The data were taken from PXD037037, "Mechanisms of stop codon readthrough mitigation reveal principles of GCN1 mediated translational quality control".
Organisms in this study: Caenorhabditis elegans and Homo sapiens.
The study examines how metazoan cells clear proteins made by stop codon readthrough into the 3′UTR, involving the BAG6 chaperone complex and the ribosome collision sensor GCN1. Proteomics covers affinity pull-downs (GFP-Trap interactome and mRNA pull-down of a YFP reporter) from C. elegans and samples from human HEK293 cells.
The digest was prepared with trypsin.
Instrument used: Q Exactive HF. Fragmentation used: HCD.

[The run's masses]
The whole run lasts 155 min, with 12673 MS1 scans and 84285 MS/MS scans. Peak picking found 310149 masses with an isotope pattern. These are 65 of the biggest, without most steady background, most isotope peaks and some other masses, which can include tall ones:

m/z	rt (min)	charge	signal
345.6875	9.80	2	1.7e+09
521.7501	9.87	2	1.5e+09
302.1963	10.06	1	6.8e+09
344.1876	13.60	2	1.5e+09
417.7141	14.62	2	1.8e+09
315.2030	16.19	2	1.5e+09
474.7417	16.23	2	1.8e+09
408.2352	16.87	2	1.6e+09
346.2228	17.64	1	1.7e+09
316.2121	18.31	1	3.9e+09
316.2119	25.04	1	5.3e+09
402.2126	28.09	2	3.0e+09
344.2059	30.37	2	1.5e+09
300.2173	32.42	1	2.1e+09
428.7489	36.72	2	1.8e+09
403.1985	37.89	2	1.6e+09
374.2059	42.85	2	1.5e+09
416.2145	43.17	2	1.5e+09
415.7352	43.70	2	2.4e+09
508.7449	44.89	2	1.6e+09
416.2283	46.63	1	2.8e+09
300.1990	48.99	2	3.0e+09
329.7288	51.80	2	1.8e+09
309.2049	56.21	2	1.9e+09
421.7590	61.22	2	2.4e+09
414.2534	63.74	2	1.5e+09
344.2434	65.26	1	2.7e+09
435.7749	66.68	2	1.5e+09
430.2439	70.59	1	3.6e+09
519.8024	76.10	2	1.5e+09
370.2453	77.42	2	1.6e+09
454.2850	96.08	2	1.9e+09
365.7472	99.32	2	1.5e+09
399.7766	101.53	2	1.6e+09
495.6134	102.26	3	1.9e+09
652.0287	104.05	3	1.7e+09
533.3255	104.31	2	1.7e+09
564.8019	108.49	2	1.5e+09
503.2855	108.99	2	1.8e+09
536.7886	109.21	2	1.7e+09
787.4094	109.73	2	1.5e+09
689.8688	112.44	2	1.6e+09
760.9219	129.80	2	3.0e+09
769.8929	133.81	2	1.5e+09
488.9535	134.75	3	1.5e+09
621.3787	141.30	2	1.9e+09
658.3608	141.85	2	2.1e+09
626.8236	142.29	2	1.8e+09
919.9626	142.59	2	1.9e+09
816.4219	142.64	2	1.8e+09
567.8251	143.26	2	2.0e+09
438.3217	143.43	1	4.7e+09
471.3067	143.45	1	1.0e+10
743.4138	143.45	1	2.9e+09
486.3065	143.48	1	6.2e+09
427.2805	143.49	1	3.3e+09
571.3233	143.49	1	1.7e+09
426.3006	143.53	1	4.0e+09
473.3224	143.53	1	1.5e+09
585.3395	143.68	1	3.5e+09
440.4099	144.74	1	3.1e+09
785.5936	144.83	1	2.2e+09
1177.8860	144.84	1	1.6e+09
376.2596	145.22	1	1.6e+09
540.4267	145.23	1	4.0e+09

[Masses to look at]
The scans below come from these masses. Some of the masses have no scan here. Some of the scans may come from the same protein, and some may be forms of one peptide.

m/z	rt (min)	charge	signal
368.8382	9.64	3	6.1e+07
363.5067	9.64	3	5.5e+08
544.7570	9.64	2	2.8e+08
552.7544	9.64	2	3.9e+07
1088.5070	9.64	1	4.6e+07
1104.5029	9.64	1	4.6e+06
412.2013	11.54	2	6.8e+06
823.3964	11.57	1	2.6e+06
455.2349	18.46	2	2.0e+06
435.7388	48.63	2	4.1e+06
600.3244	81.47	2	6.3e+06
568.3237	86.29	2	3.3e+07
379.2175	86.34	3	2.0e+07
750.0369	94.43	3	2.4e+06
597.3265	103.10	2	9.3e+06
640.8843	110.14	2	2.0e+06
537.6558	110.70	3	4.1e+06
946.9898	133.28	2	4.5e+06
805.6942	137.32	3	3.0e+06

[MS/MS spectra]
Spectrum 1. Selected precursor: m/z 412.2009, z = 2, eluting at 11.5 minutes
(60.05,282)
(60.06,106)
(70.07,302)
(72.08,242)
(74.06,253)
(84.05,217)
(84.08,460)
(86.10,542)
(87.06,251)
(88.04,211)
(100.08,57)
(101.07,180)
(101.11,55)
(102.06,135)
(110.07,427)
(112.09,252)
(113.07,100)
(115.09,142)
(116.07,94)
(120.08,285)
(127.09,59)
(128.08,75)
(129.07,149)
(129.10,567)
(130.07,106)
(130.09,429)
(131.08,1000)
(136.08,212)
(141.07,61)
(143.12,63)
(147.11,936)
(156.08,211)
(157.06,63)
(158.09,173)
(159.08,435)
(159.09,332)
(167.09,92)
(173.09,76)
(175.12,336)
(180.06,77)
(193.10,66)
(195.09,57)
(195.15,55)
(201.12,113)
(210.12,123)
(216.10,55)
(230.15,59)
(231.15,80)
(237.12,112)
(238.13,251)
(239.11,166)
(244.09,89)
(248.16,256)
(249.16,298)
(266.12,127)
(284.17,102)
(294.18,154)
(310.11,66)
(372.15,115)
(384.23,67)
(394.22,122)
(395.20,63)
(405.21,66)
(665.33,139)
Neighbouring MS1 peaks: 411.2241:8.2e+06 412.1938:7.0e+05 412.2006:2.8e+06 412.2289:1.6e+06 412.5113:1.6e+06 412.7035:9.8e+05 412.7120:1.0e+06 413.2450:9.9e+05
Matches:
1. SANEQFK (0.90)
Protein: Probable coatomer subunit zeta (copz-1, O17901)
Fragment assignments: 147.11 = y1+, 294.18 = y2+, 665.33 = y5+, 159.08 = b2+, 129.10 = y1-H2O+, 130.09 = y1-NH3+, 405.21 = y3-NH3+, 141.07 = b2-H2O+, 60.05 = a1+, 131.08 = a2+, 372.15 = internal-NEQ, 84.05 = imm(E-H2O), 84.08 = imm(K-NH3), 87.06 = imm(N), 101.07 = imm(Q), 101.11 = imm(K), 102.06 = imm(E), 120.08 = imm(F)

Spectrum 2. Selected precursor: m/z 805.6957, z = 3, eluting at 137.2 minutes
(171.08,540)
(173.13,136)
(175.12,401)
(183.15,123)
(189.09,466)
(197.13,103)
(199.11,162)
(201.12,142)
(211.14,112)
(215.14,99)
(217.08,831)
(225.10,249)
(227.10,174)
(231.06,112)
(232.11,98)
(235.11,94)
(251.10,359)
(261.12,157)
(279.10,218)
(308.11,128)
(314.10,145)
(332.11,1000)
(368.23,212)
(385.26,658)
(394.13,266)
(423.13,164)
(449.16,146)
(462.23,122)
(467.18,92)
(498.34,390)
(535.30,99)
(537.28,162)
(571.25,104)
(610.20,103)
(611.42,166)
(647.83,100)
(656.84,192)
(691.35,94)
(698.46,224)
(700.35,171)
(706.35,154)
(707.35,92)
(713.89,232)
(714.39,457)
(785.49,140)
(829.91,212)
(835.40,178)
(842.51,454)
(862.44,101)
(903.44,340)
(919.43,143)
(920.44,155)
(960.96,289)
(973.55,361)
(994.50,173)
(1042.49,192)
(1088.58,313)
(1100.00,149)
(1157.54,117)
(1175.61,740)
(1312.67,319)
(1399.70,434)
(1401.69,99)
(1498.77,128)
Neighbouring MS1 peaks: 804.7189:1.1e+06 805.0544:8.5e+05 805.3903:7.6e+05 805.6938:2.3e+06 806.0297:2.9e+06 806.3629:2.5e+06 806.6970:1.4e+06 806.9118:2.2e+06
Matches:
1. TDDYDFC[Carbamidomethyl]VSHSDMGSSILPLR (0.99)
Protein: 39S ribosomal protein L1, mitochondrial (mrpl-1, Q7KPW7)
Fragment assignments: 175.12 = y1+, 385.26 = y3+, 498.34 = y4+, 611.42 = y5+, 698.46 = y6+, 785.49 = y7+, 842.51 = y8+, 973.55 = y9+, 1088.58 = y10+, 1175.61 = y11+, 1312.67 = y12+, 656.84 = y12++, 1399.70 = y13+, 700.35 = y13++, 1498.77 = y14+, 829.91 = y15++, 903.44 = y16++, 960.96 = y17++, 1042.49 = y18++, 1100.00 = y19++, 217.08 = b2+, 332.11 = b3+, 610.20 = b5+, 368.23 = y3-NH3+, 647.83 = y12-H2O++, 691.35 = y13-H2O++, 314.10 = b3-H2O+, 189.09 = a2+, 173.13 = internal-SI-CO, 183.15 = internal-LP-CO, 201.12 = internal-SI, 211.14 = internal-LP, 225.10 = internal-SH, 231.06 = internal-DD, 251.10 = internal-DY-CO, 279.10 = internal-DY, 308.11 = internal-FC[Carbamidomethyl], 394.13 = internal-DDY, 423.13 = internal-DFC[Carbamidomethyl]

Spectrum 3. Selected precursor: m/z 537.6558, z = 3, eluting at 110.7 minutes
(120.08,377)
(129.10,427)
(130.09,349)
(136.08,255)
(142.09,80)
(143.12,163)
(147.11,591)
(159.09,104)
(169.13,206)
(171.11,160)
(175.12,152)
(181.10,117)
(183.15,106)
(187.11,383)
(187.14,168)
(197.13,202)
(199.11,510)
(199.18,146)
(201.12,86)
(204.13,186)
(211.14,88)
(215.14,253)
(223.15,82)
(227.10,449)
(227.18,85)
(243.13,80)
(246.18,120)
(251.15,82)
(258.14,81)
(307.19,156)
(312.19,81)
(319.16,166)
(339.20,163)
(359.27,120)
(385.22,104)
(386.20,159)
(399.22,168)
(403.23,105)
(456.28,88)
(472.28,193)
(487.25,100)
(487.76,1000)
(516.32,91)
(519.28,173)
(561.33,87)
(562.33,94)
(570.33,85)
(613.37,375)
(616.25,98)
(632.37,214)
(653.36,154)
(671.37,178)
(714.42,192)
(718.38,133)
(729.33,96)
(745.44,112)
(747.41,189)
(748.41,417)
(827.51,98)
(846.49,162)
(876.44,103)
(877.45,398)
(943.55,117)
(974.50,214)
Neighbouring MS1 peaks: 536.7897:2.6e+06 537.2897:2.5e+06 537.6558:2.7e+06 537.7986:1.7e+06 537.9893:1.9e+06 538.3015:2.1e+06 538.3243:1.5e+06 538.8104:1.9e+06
Matches:
1. AVK[Carboxymethyl]VNTLITPLQQK (0.75)
2. something else (0.25)
Protein: Large ribosomal subunit protein uL23B (rpl-23A.2, Q20647), if the peptide is right
Fragment assignments: 147.11 = y1+, 403.23 = y3+, 516.32 = y4+, 613.37 = y5+, 307.19 = y5++, 714.42 = y6+, 827.51 = y7+, 171.11 = b2+, 456.28 = b4+, 570.33 = b5+, 671.37 = b6+, 129.10 = y1-H2O+, 130.09 = y1-NH3+, 258.14 = y2-NH3+, 385.22 = y3-H2O+, 386.20 = y3-NH3+, 339.20 = b3-H2O+, 653.36 = b6-H2O+, 143.12 = a2+, 312.19 = internal-ITP

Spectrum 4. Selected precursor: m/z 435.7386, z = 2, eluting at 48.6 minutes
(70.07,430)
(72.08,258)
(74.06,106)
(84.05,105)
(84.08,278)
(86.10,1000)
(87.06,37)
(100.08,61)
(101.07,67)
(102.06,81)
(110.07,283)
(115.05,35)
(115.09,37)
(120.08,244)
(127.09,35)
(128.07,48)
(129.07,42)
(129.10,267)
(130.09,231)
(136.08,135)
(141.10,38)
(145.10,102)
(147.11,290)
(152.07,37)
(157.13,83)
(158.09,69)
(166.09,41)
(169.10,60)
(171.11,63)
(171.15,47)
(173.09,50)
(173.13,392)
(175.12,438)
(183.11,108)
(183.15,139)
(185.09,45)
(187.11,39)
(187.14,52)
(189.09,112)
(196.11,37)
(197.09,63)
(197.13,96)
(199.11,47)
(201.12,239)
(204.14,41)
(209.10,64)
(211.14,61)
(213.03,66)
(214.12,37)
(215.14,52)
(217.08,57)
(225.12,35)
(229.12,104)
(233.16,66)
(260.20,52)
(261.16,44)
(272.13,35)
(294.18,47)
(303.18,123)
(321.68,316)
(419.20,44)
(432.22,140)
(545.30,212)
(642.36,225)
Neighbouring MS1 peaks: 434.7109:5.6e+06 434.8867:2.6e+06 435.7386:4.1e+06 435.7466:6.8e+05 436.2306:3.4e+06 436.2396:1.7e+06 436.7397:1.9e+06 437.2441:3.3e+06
Matches:
1. LDPLEQR (0.95)
Protein: Protein pat-12 (pat-12, Q95QA6)
Fragment assignments: 175.12 = y1+, 303.18 = y2+, 432.22 = y3+, 545.30 = y4+, 642.36 = y5+, 321.68 = y5++, 229.12 = b2+, 158.09 = y1-NH3+, 201.12 = a2+, 70.07 = imm(P), 84.05 = imm(E-H2O), 86.10 = imm(L/I), 101.07 = imm(Q), 102.06 = imm(E)

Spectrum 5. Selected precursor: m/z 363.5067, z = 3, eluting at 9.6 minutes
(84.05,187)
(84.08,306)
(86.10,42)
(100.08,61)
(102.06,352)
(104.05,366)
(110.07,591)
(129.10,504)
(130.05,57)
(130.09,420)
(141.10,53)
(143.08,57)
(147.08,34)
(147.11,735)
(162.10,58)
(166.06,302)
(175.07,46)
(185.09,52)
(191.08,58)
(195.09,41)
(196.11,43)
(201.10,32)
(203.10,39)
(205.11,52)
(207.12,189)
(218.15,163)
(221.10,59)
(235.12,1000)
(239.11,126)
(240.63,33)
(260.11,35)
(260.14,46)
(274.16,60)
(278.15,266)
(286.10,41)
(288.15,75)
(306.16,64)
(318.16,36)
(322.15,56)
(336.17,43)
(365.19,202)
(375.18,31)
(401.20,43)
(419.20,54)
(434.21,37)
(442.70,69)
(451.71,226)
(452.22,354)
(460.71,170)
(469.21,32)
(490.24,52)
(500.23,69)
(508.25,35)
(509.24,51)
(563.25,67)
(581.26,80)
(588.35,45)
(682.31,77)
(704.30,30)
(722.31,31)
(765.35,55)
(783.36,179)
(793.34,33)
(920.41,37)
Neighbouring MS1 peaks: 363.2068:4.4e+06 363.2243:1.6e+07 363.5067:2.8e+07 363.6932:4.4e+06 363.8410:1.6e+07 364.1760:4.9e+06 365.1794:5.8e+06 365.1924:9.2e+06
Matches:
1. APHTTESSMK (0.99)
Protein: Large ribosomal subunit protein uL23B (rpl-23A.2, Q20647)
Fragment assignments: 147.11 = y1+, 278.15 = y2+, 365.19 = y3+, 452.22 = y4+, 581.26 = y5+, 682.31 = y6+, 783.36 = y7+, 920.41 = y8+, 460.71 = y8++, 509.24 = y9++, 306.16 = b3+, 508.25 = b5+, 129.10 = y1-H2O+, 130.09 = y1-NH3+, 260.14 = y2-H2O+, 434.21 = y4-H2O+, 563.25 = y5-H2O+, 765.35 = y7-H2O+, 451.71 = y8-H2O++, 500.23 = y9-H2O++, 288.15 = b3-H2O+, 490.24 = b5-H2O+, 793.34 = b8-H2O+, 141.10 = a2+, 147.08 = internal-SS-CO, 175.07 = internal-SS, 185.09 = internal-TT-H2O, 203.10 = internal-TT, 207.12 = internal-PH-CO, 221.10 = internal-HT-H2O, 235.12 = internal-PH, 239.11 = internal-HT, 318.16 = internal-PHT-H2O, 336.17 = internal-PHT, 469.21 = internal-HTTE, 84.05 = imm(E-H2O), 84.08 = imm(K-NH3), 102.06 = imm(E), 104.05 = imm(M), 110.07 = imm(H)

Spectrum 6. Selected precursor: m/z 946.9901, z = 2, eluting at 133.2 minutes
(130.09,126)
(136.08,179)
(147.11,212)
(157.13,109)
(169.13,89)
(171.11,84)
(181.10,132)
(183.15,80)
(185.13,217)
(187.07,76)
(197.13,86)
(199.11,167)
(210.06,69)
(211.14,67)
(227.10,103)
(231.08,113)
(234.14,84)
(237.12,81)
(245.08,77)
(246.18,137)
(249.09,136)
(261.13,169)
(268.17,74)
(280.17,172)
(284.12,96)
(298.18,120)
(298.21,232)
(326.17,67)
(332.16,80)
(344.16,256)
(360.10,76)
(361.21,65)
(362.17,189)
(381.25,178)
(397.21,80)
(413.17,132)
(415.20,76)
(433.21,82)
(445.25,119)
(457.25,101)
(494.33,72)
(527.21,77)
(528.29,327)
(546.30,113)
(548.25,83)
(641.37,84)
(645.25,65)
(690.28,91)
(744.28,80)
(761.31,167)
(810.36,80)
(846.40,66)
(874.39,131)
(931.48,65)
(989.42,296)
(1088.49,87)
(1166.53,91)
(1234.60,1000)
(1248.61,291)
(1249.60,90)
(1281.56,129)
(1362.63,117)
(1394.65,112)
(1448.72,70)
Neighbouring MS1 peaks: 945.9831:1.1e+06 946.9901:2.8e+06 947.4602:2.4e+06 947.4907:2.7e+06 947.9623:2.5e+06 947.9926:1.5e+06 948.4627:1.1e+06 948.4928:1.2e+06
Matches:
1. ALLM[Oxidation]TIPGEENYAIDVK (0.99)
Protein: 39S ribosomal protein L1, mitochondrial (mrpl-1, Q7KPW7)
Fragment assignments: 147.11 = y1+, 246.18 = y2+, 361.21 = y3+, 1234.60 = y11+, 1448.72 = y13+, 185.13 = b2+, 298.21 = b3+, 445.25 = b4+, 546.30 = b5+, 130.09 = y1-NH3+, 381.25 = b4-CH4SO+, 528.29 = b5-H2O+, 641.37 = b6-H2O+, 157.13 = a2+, 268.17 = internal-IPG, 284.12 = internal-PGE, 344.16 = internal-LM[Oxidation]T-H2O, 362.17 = internal-LM[Oxidation]T, 397.21 = internal-IPGE, 413.17 = internal-PGEE, 527.21 = internal-PGEEN, 690.28 = internal-PGEENY, 136.08 = imm(Y)

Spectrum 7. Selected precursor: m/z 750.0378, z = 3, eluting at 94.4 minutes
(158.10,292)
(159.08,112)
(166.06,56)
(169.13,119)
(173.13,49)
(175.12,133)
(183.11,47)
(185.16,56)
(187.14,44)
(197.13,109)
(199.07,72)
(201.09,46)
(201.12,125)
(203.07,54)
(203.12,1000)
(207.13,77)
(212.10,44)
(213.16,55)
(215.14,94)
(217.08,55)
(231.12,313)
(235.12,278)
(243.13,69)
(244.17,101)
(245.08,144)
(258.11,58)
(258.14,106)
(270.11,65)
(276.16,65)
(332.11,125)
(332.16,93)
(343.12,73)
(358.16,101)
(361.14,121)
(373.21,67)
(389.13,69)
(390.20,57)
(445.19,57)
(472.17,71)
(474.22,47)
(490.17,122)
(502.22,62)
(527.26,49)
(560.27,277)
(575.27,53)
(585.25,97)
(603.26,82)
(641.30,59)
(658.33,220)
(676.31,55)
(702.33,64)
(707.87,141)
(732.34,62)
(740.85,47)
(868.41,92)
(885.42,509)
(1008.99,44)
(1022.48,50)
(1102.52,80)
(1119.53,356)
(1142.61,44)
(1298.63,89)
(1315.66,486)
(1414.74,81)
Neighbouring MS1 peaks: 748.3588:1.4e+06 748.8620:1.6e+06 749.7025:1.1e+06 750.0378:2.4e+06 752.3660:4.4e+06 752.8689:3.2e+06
Matches:
1. MVTGSDEIVPVPHPFNHNEK via the M+1 peak (0.99)
Protein: 39S ribosomal protein L1, mitochondrial (mrpl-1, Q7KPW7)
Fragment assignments: 276.16 = y2+, 390.20 = y3+, 527.26 = y4+, 641.30 = y5+, 885.42 = y7+, 1022.48 = y8+, 1119.53 = y9+, 560.27 = y9++, 1315.66 = y11+, 658.33 = y11++, 1414.74 = y12+, 707.87 = y12++, 1008.99 = y18++, 231.12 = b2+, 332.16 = b3+, 258.14 = y2-H2O+, 868.41 = y7-NH3+, 1102.52 = y9-NH3+, 1298.63 = y11-NH3+, 203.12 = a2+, 159.08 = internal-TG, 169.13 = internal-VP-CO, 173.13 = internal-VT-CO, 183.11 = internal-VT-H2O, 185.16 = internal-IV-CO, 197.13 = internal-VP, 201.12 = internal-VT, 203.07 = internal-SD, 207.13 = internal-PH-CO, 213.16 = internal-IV, 215.14 = internal-EI-CO, 217.08 = internal-DE-CO, 235.12 = internal-PH, 243.13 = internal-EI, 245.08 = internal-DE, 332.11 = internal-SDE, 358.16 = internal-DEI, 361.14 = internal-TGSD, 389.13 = internal-GSDE, 445.19 = internal-SDEI

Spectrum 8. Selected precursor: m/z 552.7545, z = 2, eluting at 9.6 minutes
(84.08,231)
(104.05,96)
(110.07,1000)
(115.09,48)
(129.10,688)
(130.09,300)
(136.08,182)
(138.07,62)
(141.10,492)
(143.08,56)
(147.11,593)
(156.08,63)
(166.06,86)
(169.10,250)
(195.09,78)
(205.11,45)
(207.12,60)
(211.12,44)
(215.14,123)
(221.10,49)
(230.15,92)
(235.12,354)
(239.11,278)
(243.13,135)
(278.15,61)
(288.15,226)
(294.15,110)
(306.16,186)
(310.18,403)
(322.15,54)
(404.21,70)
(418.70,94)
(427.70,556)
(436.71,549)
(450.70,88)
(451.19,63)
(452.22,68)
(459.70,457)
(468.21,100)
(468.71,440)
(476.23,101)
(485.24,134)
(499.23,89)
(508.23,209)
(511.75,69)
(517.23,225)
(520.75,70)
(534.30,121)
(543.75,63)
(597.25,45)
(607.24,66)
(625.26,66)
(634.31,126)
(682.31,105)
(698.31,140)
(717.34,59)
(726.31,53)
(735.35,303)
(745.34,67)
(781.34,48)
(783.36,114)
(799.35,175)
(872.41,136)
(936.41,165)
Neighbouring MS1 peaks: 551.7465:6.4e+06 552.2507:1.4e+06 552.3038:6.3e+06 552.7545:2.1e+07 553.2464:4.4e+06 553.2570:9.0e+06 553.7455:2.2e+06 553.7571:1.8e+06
Against scan 5, the neutral mass is about 16.00 Da heavier. Shared peaks include that scan's b3+ and y1+. Shifted by that mass: scan 5's y2+ to 294.15, y4+ to 468.21, y5+ to 597.25, y6+ to 698.31, y7+ to 799.35.
Matches:
1. APHTTESSM[Oxidation]K (0.99)
Protein: Large ribosomal subunit protein uL23B (rpl-23A.2, Q20647)
Fragment assignments: 147.11 = y1+, 294.15 = y2+, 468.21 = y4+, 597.25 = y5+, 698.31 = y6+, 799.35 = y7+, 936.41 = y8+, 468.71 = y8++, 517.23 = y9++, 169.10 = b2+, 306.16 = b3+, 129.10 = y1-H2O+, 130.09 = y1-NH3+, 230.15 = y2-CH4SO+, 404.21 = y4-CH4SO+, 634.31 = y6-CH4SO+, 735.35 = y7-CH4SO+, 781.34 = y7-H2O+, 872.41 = y8-CH4SO+, 436.71 = y8-CH4SO++, 459.70 = y8-H2O++, 485.24 = y9-CH4SO++, 508.23 = y9-H2O++, 288.15 = b3-H2O+, 141.10 = a2+, 520.75 = prec-CH4SO++, 543.75 = prec-H2O++, 207.12 = internal-PH-CO, 211.12 = internal-HT-CO, 221.10 = internal-HT-H2O, 235.12 = internal-PH, 239.11 = internal-HT, 84.08 = imm(K-NH3), 104.05 = imm(M), 110.07 = imm(H)

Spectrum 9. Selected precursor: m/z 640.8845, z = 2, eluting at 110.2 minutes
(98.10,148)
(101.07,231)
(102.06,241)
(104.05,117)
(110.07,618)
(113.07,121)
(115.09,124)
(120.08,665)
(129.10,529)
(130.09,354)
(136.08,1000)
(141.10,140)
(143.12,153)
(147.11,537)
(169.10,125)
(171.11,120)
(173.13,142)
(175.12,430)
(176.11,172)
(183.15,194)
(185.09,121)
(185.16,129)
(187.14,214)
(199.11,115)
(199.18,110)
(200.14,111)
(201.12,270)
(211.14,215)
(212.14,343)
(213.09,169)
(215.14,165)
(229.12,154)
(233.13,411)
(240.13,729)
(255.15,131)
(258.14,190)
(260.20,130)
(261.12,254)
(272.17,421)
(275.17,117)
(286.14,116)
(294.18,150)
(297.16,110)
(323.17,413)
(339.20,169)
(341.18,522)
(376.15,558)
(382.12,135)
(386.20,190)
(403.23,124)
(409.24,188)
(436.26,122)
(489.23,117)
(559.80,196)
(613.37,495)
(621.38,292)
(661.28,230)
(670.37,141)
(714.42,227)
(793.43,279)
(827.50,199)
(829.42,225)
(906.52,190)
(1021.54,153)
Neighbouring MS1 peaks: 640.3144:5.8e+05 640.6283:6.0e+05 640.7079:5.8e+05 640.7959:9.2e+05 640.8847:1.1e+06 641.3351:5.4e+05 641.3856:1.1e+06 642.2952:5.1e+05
Matches:
1. [Delta:H(2)C(2)]-VNTLITPLQQK (0.90)
Protein: Large ribosomal subunit protein uL23B (rpl-23A.2, Q20647) (or a close relative)
Fragment assignments: 147.11 = y1+, 275.17 = y2+, 403.23 = y3+, 613.37 = y5+, 714.42 = y6+, 827.50 = y7+, 240.13 = b2+, 341.18 = b3+, 129.10 = y1-H2O+, 130.09 = y1-NH3+, 258.14 = y2-NH3+, 386.20 = y3-NH3+, 323.17 = b3-H2O+, 436.26 = b4-H2O+, 98.10 = a1+, 212.14 = a2+, 339.20 = internal-PLQ, 101.07 = imm(Q)

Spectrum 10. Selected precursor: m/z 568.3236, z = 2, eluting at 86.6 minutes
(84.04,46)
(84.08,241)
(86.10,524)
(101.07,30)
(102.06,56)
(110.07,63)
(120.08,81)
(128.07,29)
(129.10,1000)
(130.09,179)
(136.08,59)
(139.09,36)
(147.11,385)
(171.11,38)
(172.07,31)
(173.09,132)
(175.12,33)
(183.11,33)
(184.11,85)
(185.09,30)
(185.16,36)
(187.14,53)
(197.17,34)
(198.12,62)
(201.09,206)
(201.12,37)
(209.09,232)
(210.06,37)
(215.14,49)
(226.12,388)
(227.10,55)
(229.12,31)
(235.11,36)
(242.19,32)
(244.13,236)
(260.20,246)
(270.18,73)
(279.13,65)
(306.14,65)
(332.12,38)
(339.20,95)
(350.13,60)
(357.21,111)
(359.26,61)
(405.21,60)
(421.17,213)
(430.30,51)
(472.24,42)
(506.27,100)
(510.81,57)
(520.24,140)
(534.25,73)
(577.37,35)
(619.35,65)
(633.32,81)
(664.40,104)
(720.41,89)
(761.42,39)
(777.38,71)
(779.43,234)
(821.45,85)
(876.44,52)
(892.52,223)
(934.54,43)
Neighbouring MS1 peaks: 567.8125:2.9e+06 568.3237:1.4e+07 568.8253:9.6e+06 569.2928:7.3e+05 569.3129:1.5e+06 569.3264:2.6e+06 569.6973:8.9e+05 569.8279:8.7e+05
Matches:
1. DKLDSFAVIK (0.99)
Protein: Large ribosomal subunit protein uL23B (rpl-23A.2, Q20647)
Fragment assignments: 147.11 = y1+, 260.20 = y2+, 359.26 = y3+, 430.30 = y4+, 577.37 = y5+, 664.40 = y6+, 779.43 = y7+, 892.52 = y8+, 510.81 = y9++, 244.13 = b2+, 357.21 = b3+, 472.24 = b4+, 777.38 = b7+, 876.44 = b8+, 129.10 = y1-H2O+, 130.09 = y1-NH3+, 242.19 = y2-H2O+, 761.42 = y7-H2O+, 226.12 = b2-H2O+, 227.10 = b2-NH3+, 339.20 = b3-H2O+, 171.11 = internal-AV, 201.12 = internal-LD-CO, 229.12 = internal-LD, 235.11 = internal-SF, 306.14 = internal-SFA, 332.12 = internal-DSF-H2O, 350.13 = internal-DSF, 405.21 = internal-SFAV, 421.17 = internal-DSFA, 84.08 = imm(K-NH3), 86.10 = imm(L/I), 120.08 = imm(F)

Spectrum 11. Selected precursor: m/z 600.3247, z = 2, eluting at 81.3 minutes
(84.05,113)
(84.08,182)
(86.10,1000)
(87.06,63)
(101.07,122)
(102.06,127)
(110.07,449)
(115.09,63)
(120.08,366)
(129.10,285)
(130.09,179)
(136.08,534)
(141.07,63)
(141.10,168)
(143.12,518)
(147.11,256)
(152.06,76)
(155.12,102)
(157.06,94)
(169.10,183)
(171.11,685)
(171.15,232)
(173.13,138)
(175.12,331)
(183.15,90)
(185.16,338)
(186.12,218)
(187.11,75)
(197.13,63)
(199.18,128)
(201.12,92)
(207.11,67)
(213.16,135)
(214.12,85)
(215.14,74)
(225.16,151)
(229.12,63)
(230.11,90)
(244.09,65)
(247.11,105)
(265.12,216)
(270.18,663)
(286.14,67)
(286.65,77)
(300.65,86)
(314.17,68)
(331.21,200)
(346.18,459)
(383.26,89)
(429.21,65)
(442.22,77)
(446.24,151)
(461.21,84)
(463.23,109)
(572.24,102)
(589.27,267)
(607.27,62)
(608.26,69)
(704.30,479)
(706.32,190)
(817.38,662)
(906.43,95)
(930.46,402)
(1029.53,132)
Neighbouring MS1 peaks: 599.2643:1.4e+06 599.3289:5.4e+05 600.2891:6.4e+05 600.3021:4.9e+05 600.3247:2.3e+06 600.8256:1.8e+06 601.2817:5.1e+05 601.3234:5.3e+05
Matches:
1. GIVILDQDGNR (0.99)
Protein: Probable coatomer subunit zeta (copz-1, O17901)
Fragment assignments: 175.12 = y1+, 346.18 = y3+, 461.21 = y4+, 589.27 = y5+, 704.30 = y6+, 817.38 = y7+, 930.46 = y8+, 1029.53 = y9+, 171.11 = b2+, 270.18 = b3+, 383.26 = b4+, 143.12 = a2+, 185.16 = internal-IV-CO, 201.12 = internal-LD-CO, 213.16 = internal-IV, 229.12 = internal-LD, 244.09 = internal-DQ, 84.05 = imm(Q-NH3), 86.10 = imm(L/I), 87.06 = imm(N), 101.07 = imm(Q)

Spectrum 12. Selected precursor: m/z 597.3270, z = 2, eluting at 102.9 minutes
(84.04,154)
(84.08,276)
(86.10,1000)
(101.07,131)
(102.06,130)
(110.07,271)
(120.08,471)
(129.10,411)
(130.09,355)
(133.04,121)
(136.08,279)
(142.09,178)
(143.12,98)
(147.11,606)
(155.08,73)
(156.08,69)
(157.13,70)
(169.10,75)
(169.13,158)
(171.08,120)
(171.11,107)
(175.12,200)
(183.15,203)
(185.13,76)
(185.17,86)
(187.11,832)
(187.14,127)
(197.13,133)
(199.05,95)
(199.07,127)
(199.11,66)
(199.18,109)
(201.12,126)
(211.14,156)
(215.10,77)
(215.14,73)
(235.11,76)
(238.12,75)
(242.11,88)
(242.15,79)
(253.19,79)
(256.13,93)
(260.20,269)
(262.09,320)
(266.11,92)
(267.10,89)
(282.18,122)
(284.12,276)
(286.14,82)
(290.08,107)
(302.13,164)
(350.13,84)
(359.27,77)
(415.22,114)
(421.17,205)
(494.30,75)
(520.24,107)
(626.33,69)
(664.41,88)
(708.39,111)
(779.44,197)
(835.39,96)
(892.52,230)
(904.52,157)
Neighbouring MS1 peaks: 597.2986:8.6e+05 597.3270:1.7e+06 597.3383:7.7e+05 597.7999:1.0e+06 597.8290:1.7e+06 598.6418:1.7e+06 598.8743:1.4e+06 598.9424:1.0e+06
Compared with scan 10, this peptide measures about 58.01 Da heavier. Shared peaks include scan 10's y1+, y2+, y3+, y6+, y7+ and y8+. Shifted by that mass: that scan's b2+ to 302.13, b3+ to 415.22, b7+ to 835.39.
Matches:
1. DK[Carboxymethyl]LDSFAVIK (0.75)
2. something else (0.25)
Protein: Large ribosomal subunit protein uL23B (rpl-23A.2, Q20647), if the peptide is right
Fragment assignments: 147.11 = y1+, 260.20 = y2+, 359.27 = y3+, 664.41 = y6+, 779.44 = y7+, 892.52 = y8+, 302.13 = b2+, 415.22 = b3+, 835.39 = b7+, 129.10 = y1-H2O+, 130.09 = y1-NH3+, 284.12 = b2-H2O+, 350.13 = internal-DSF, 421.17 = internal-DSFA, 84.08 = imm(K-NH3), 86.10 = imm(L/I), 120.08 = imm(F)

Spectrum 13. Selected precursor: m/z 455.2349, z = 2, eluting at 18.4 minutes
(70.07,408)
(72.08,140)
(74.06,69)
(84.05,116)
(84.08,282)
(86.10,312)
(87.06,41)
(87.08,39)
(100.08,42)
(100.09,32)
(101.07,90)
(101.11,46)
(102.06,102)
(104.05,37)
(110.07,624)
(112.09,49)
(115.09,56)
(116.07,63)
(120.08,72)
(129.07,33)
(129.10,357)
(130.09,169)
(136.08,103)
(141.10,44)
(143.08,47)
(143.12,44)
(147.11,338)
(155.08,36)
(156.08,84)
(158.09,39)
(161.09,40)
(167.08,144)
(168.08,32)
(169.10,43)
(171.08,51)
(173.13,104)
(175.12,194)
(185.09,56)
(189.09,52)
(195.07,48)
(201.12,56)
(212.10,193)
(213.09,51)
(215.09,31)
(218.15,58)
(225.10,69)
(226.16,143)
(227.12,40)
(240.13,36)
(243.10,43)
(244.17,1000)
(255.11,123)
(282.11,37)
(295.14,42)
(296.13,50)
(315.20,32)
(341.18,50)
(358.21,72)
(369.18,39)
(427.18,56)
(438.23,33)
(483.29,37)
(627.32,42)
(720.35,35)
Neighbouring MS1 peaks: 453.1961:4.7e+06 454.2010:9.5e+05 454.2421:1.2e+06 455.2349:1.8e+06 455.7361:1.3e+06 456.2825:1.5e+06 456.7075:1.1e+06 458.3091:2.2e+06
Matches:
1. HSAMPAAPK (0.99)
Protein: Argonaute protein wago-4 (wago-4, O62275)
Fragment assignments: 147.11 = y1+, 244.17 = y2+, 315.20 = y3+, 483.29 = y5+, 225.10 = b2+, 296.13 = b3+, 427.18 = b4+, 129.10 = y1-H2O+, 130.09 = y1-NH3+, 226.16 = y2-H2O+, 115.09 = internal-AA-CO, 141.10 = internal-PA-CO, 143.08 = internal-AA, 169.10 = internal-PA, 240.13 = internal-PAA, 70.07 = imm(P), 84.08 = imm(K-NH3), 101.11 = imm(K), 104.05 = imm(M), 110.07 = imm(H)

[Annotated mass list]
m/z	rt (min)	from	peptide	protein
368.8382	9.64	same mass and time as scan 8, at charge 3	APHTTESSM[Oxidation]K	rpl-23A.2
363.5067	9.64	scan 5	APHTTESSMK	rpl-23A.2
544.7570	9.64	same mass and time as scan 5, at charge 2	APHTTESSMK	rpl-23A.2
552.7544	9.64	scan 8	APHTTESSM[Oxidation]K	rpl-23A.2
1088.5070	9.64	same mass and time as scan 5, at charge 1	APHTTESSMK	rpl-23A.2
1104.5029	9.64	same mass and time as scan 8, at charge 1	APHTTESSM[Oxidation]K	rpl-23A.2
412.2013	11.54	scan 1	SANEQFK	copz-1
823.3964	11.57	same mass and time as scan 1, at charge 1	SANEQFK	copz-1
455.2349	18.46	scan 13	HSAMPAAPK	wago-4
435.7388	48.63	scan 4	LDPLEQR	pat-12
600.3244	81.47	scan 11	GIVILDQDGNR	copz-1
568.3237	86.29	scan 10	DKLDSFAVIK	rpl-23A.2
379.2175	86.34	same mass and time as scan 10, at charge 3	DKLDSFAVIK	rpl-23A.2
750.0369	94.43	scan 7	MVTGSDEIVPVPHPFNHNEK via the M+1 peak	mrpl-1
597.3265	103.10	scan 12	DK[Carboxymethyl]LDSFAVIK (uncertain)	rpl-23A.2, if the peptide is right
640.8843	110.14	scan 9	[Delta:H(2)C(2)]-VNTLITPLQQK	rpl-23A.2 (or a close relative)
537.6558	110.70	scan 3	AVK[Carboxymethyl]VNTLITPLQQK (uncertain)	rpl-23A.2, if the peptide is right
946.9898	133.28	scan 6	ALLM[Oxidation]TIPGEENYAIDVK	mrpl-1
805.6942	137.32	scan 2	TDDYDFC[Carbamidomethyl]VSHSDMGSSILPLR	mrpl-1

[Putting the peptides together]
- Scans 1 and 11: 2 peptides of Probable coatomer subunit zeta (copz-1, O17901). These scans cover residues 16-26 and 173-179 of its 184 residues.
- Scans 2, 6 and 7: 3 peptides of 39S ribosomal protein L1, mitochondrial (mrpl-1, Q7KPW7). These scans cover residues 153-172, 212-232 and 318-334 of its 377 residues.
- Scans 5, 8, 9 and 10: 3 peptides of Large ribosomal subunit protein uL23B (rpl-23A.2, Q20647). These scans cover residues 59-78 and 114-124 of its 146 residues. 1 of the peptides could also come from a close relative. Scans 3 and 12 may belong here too.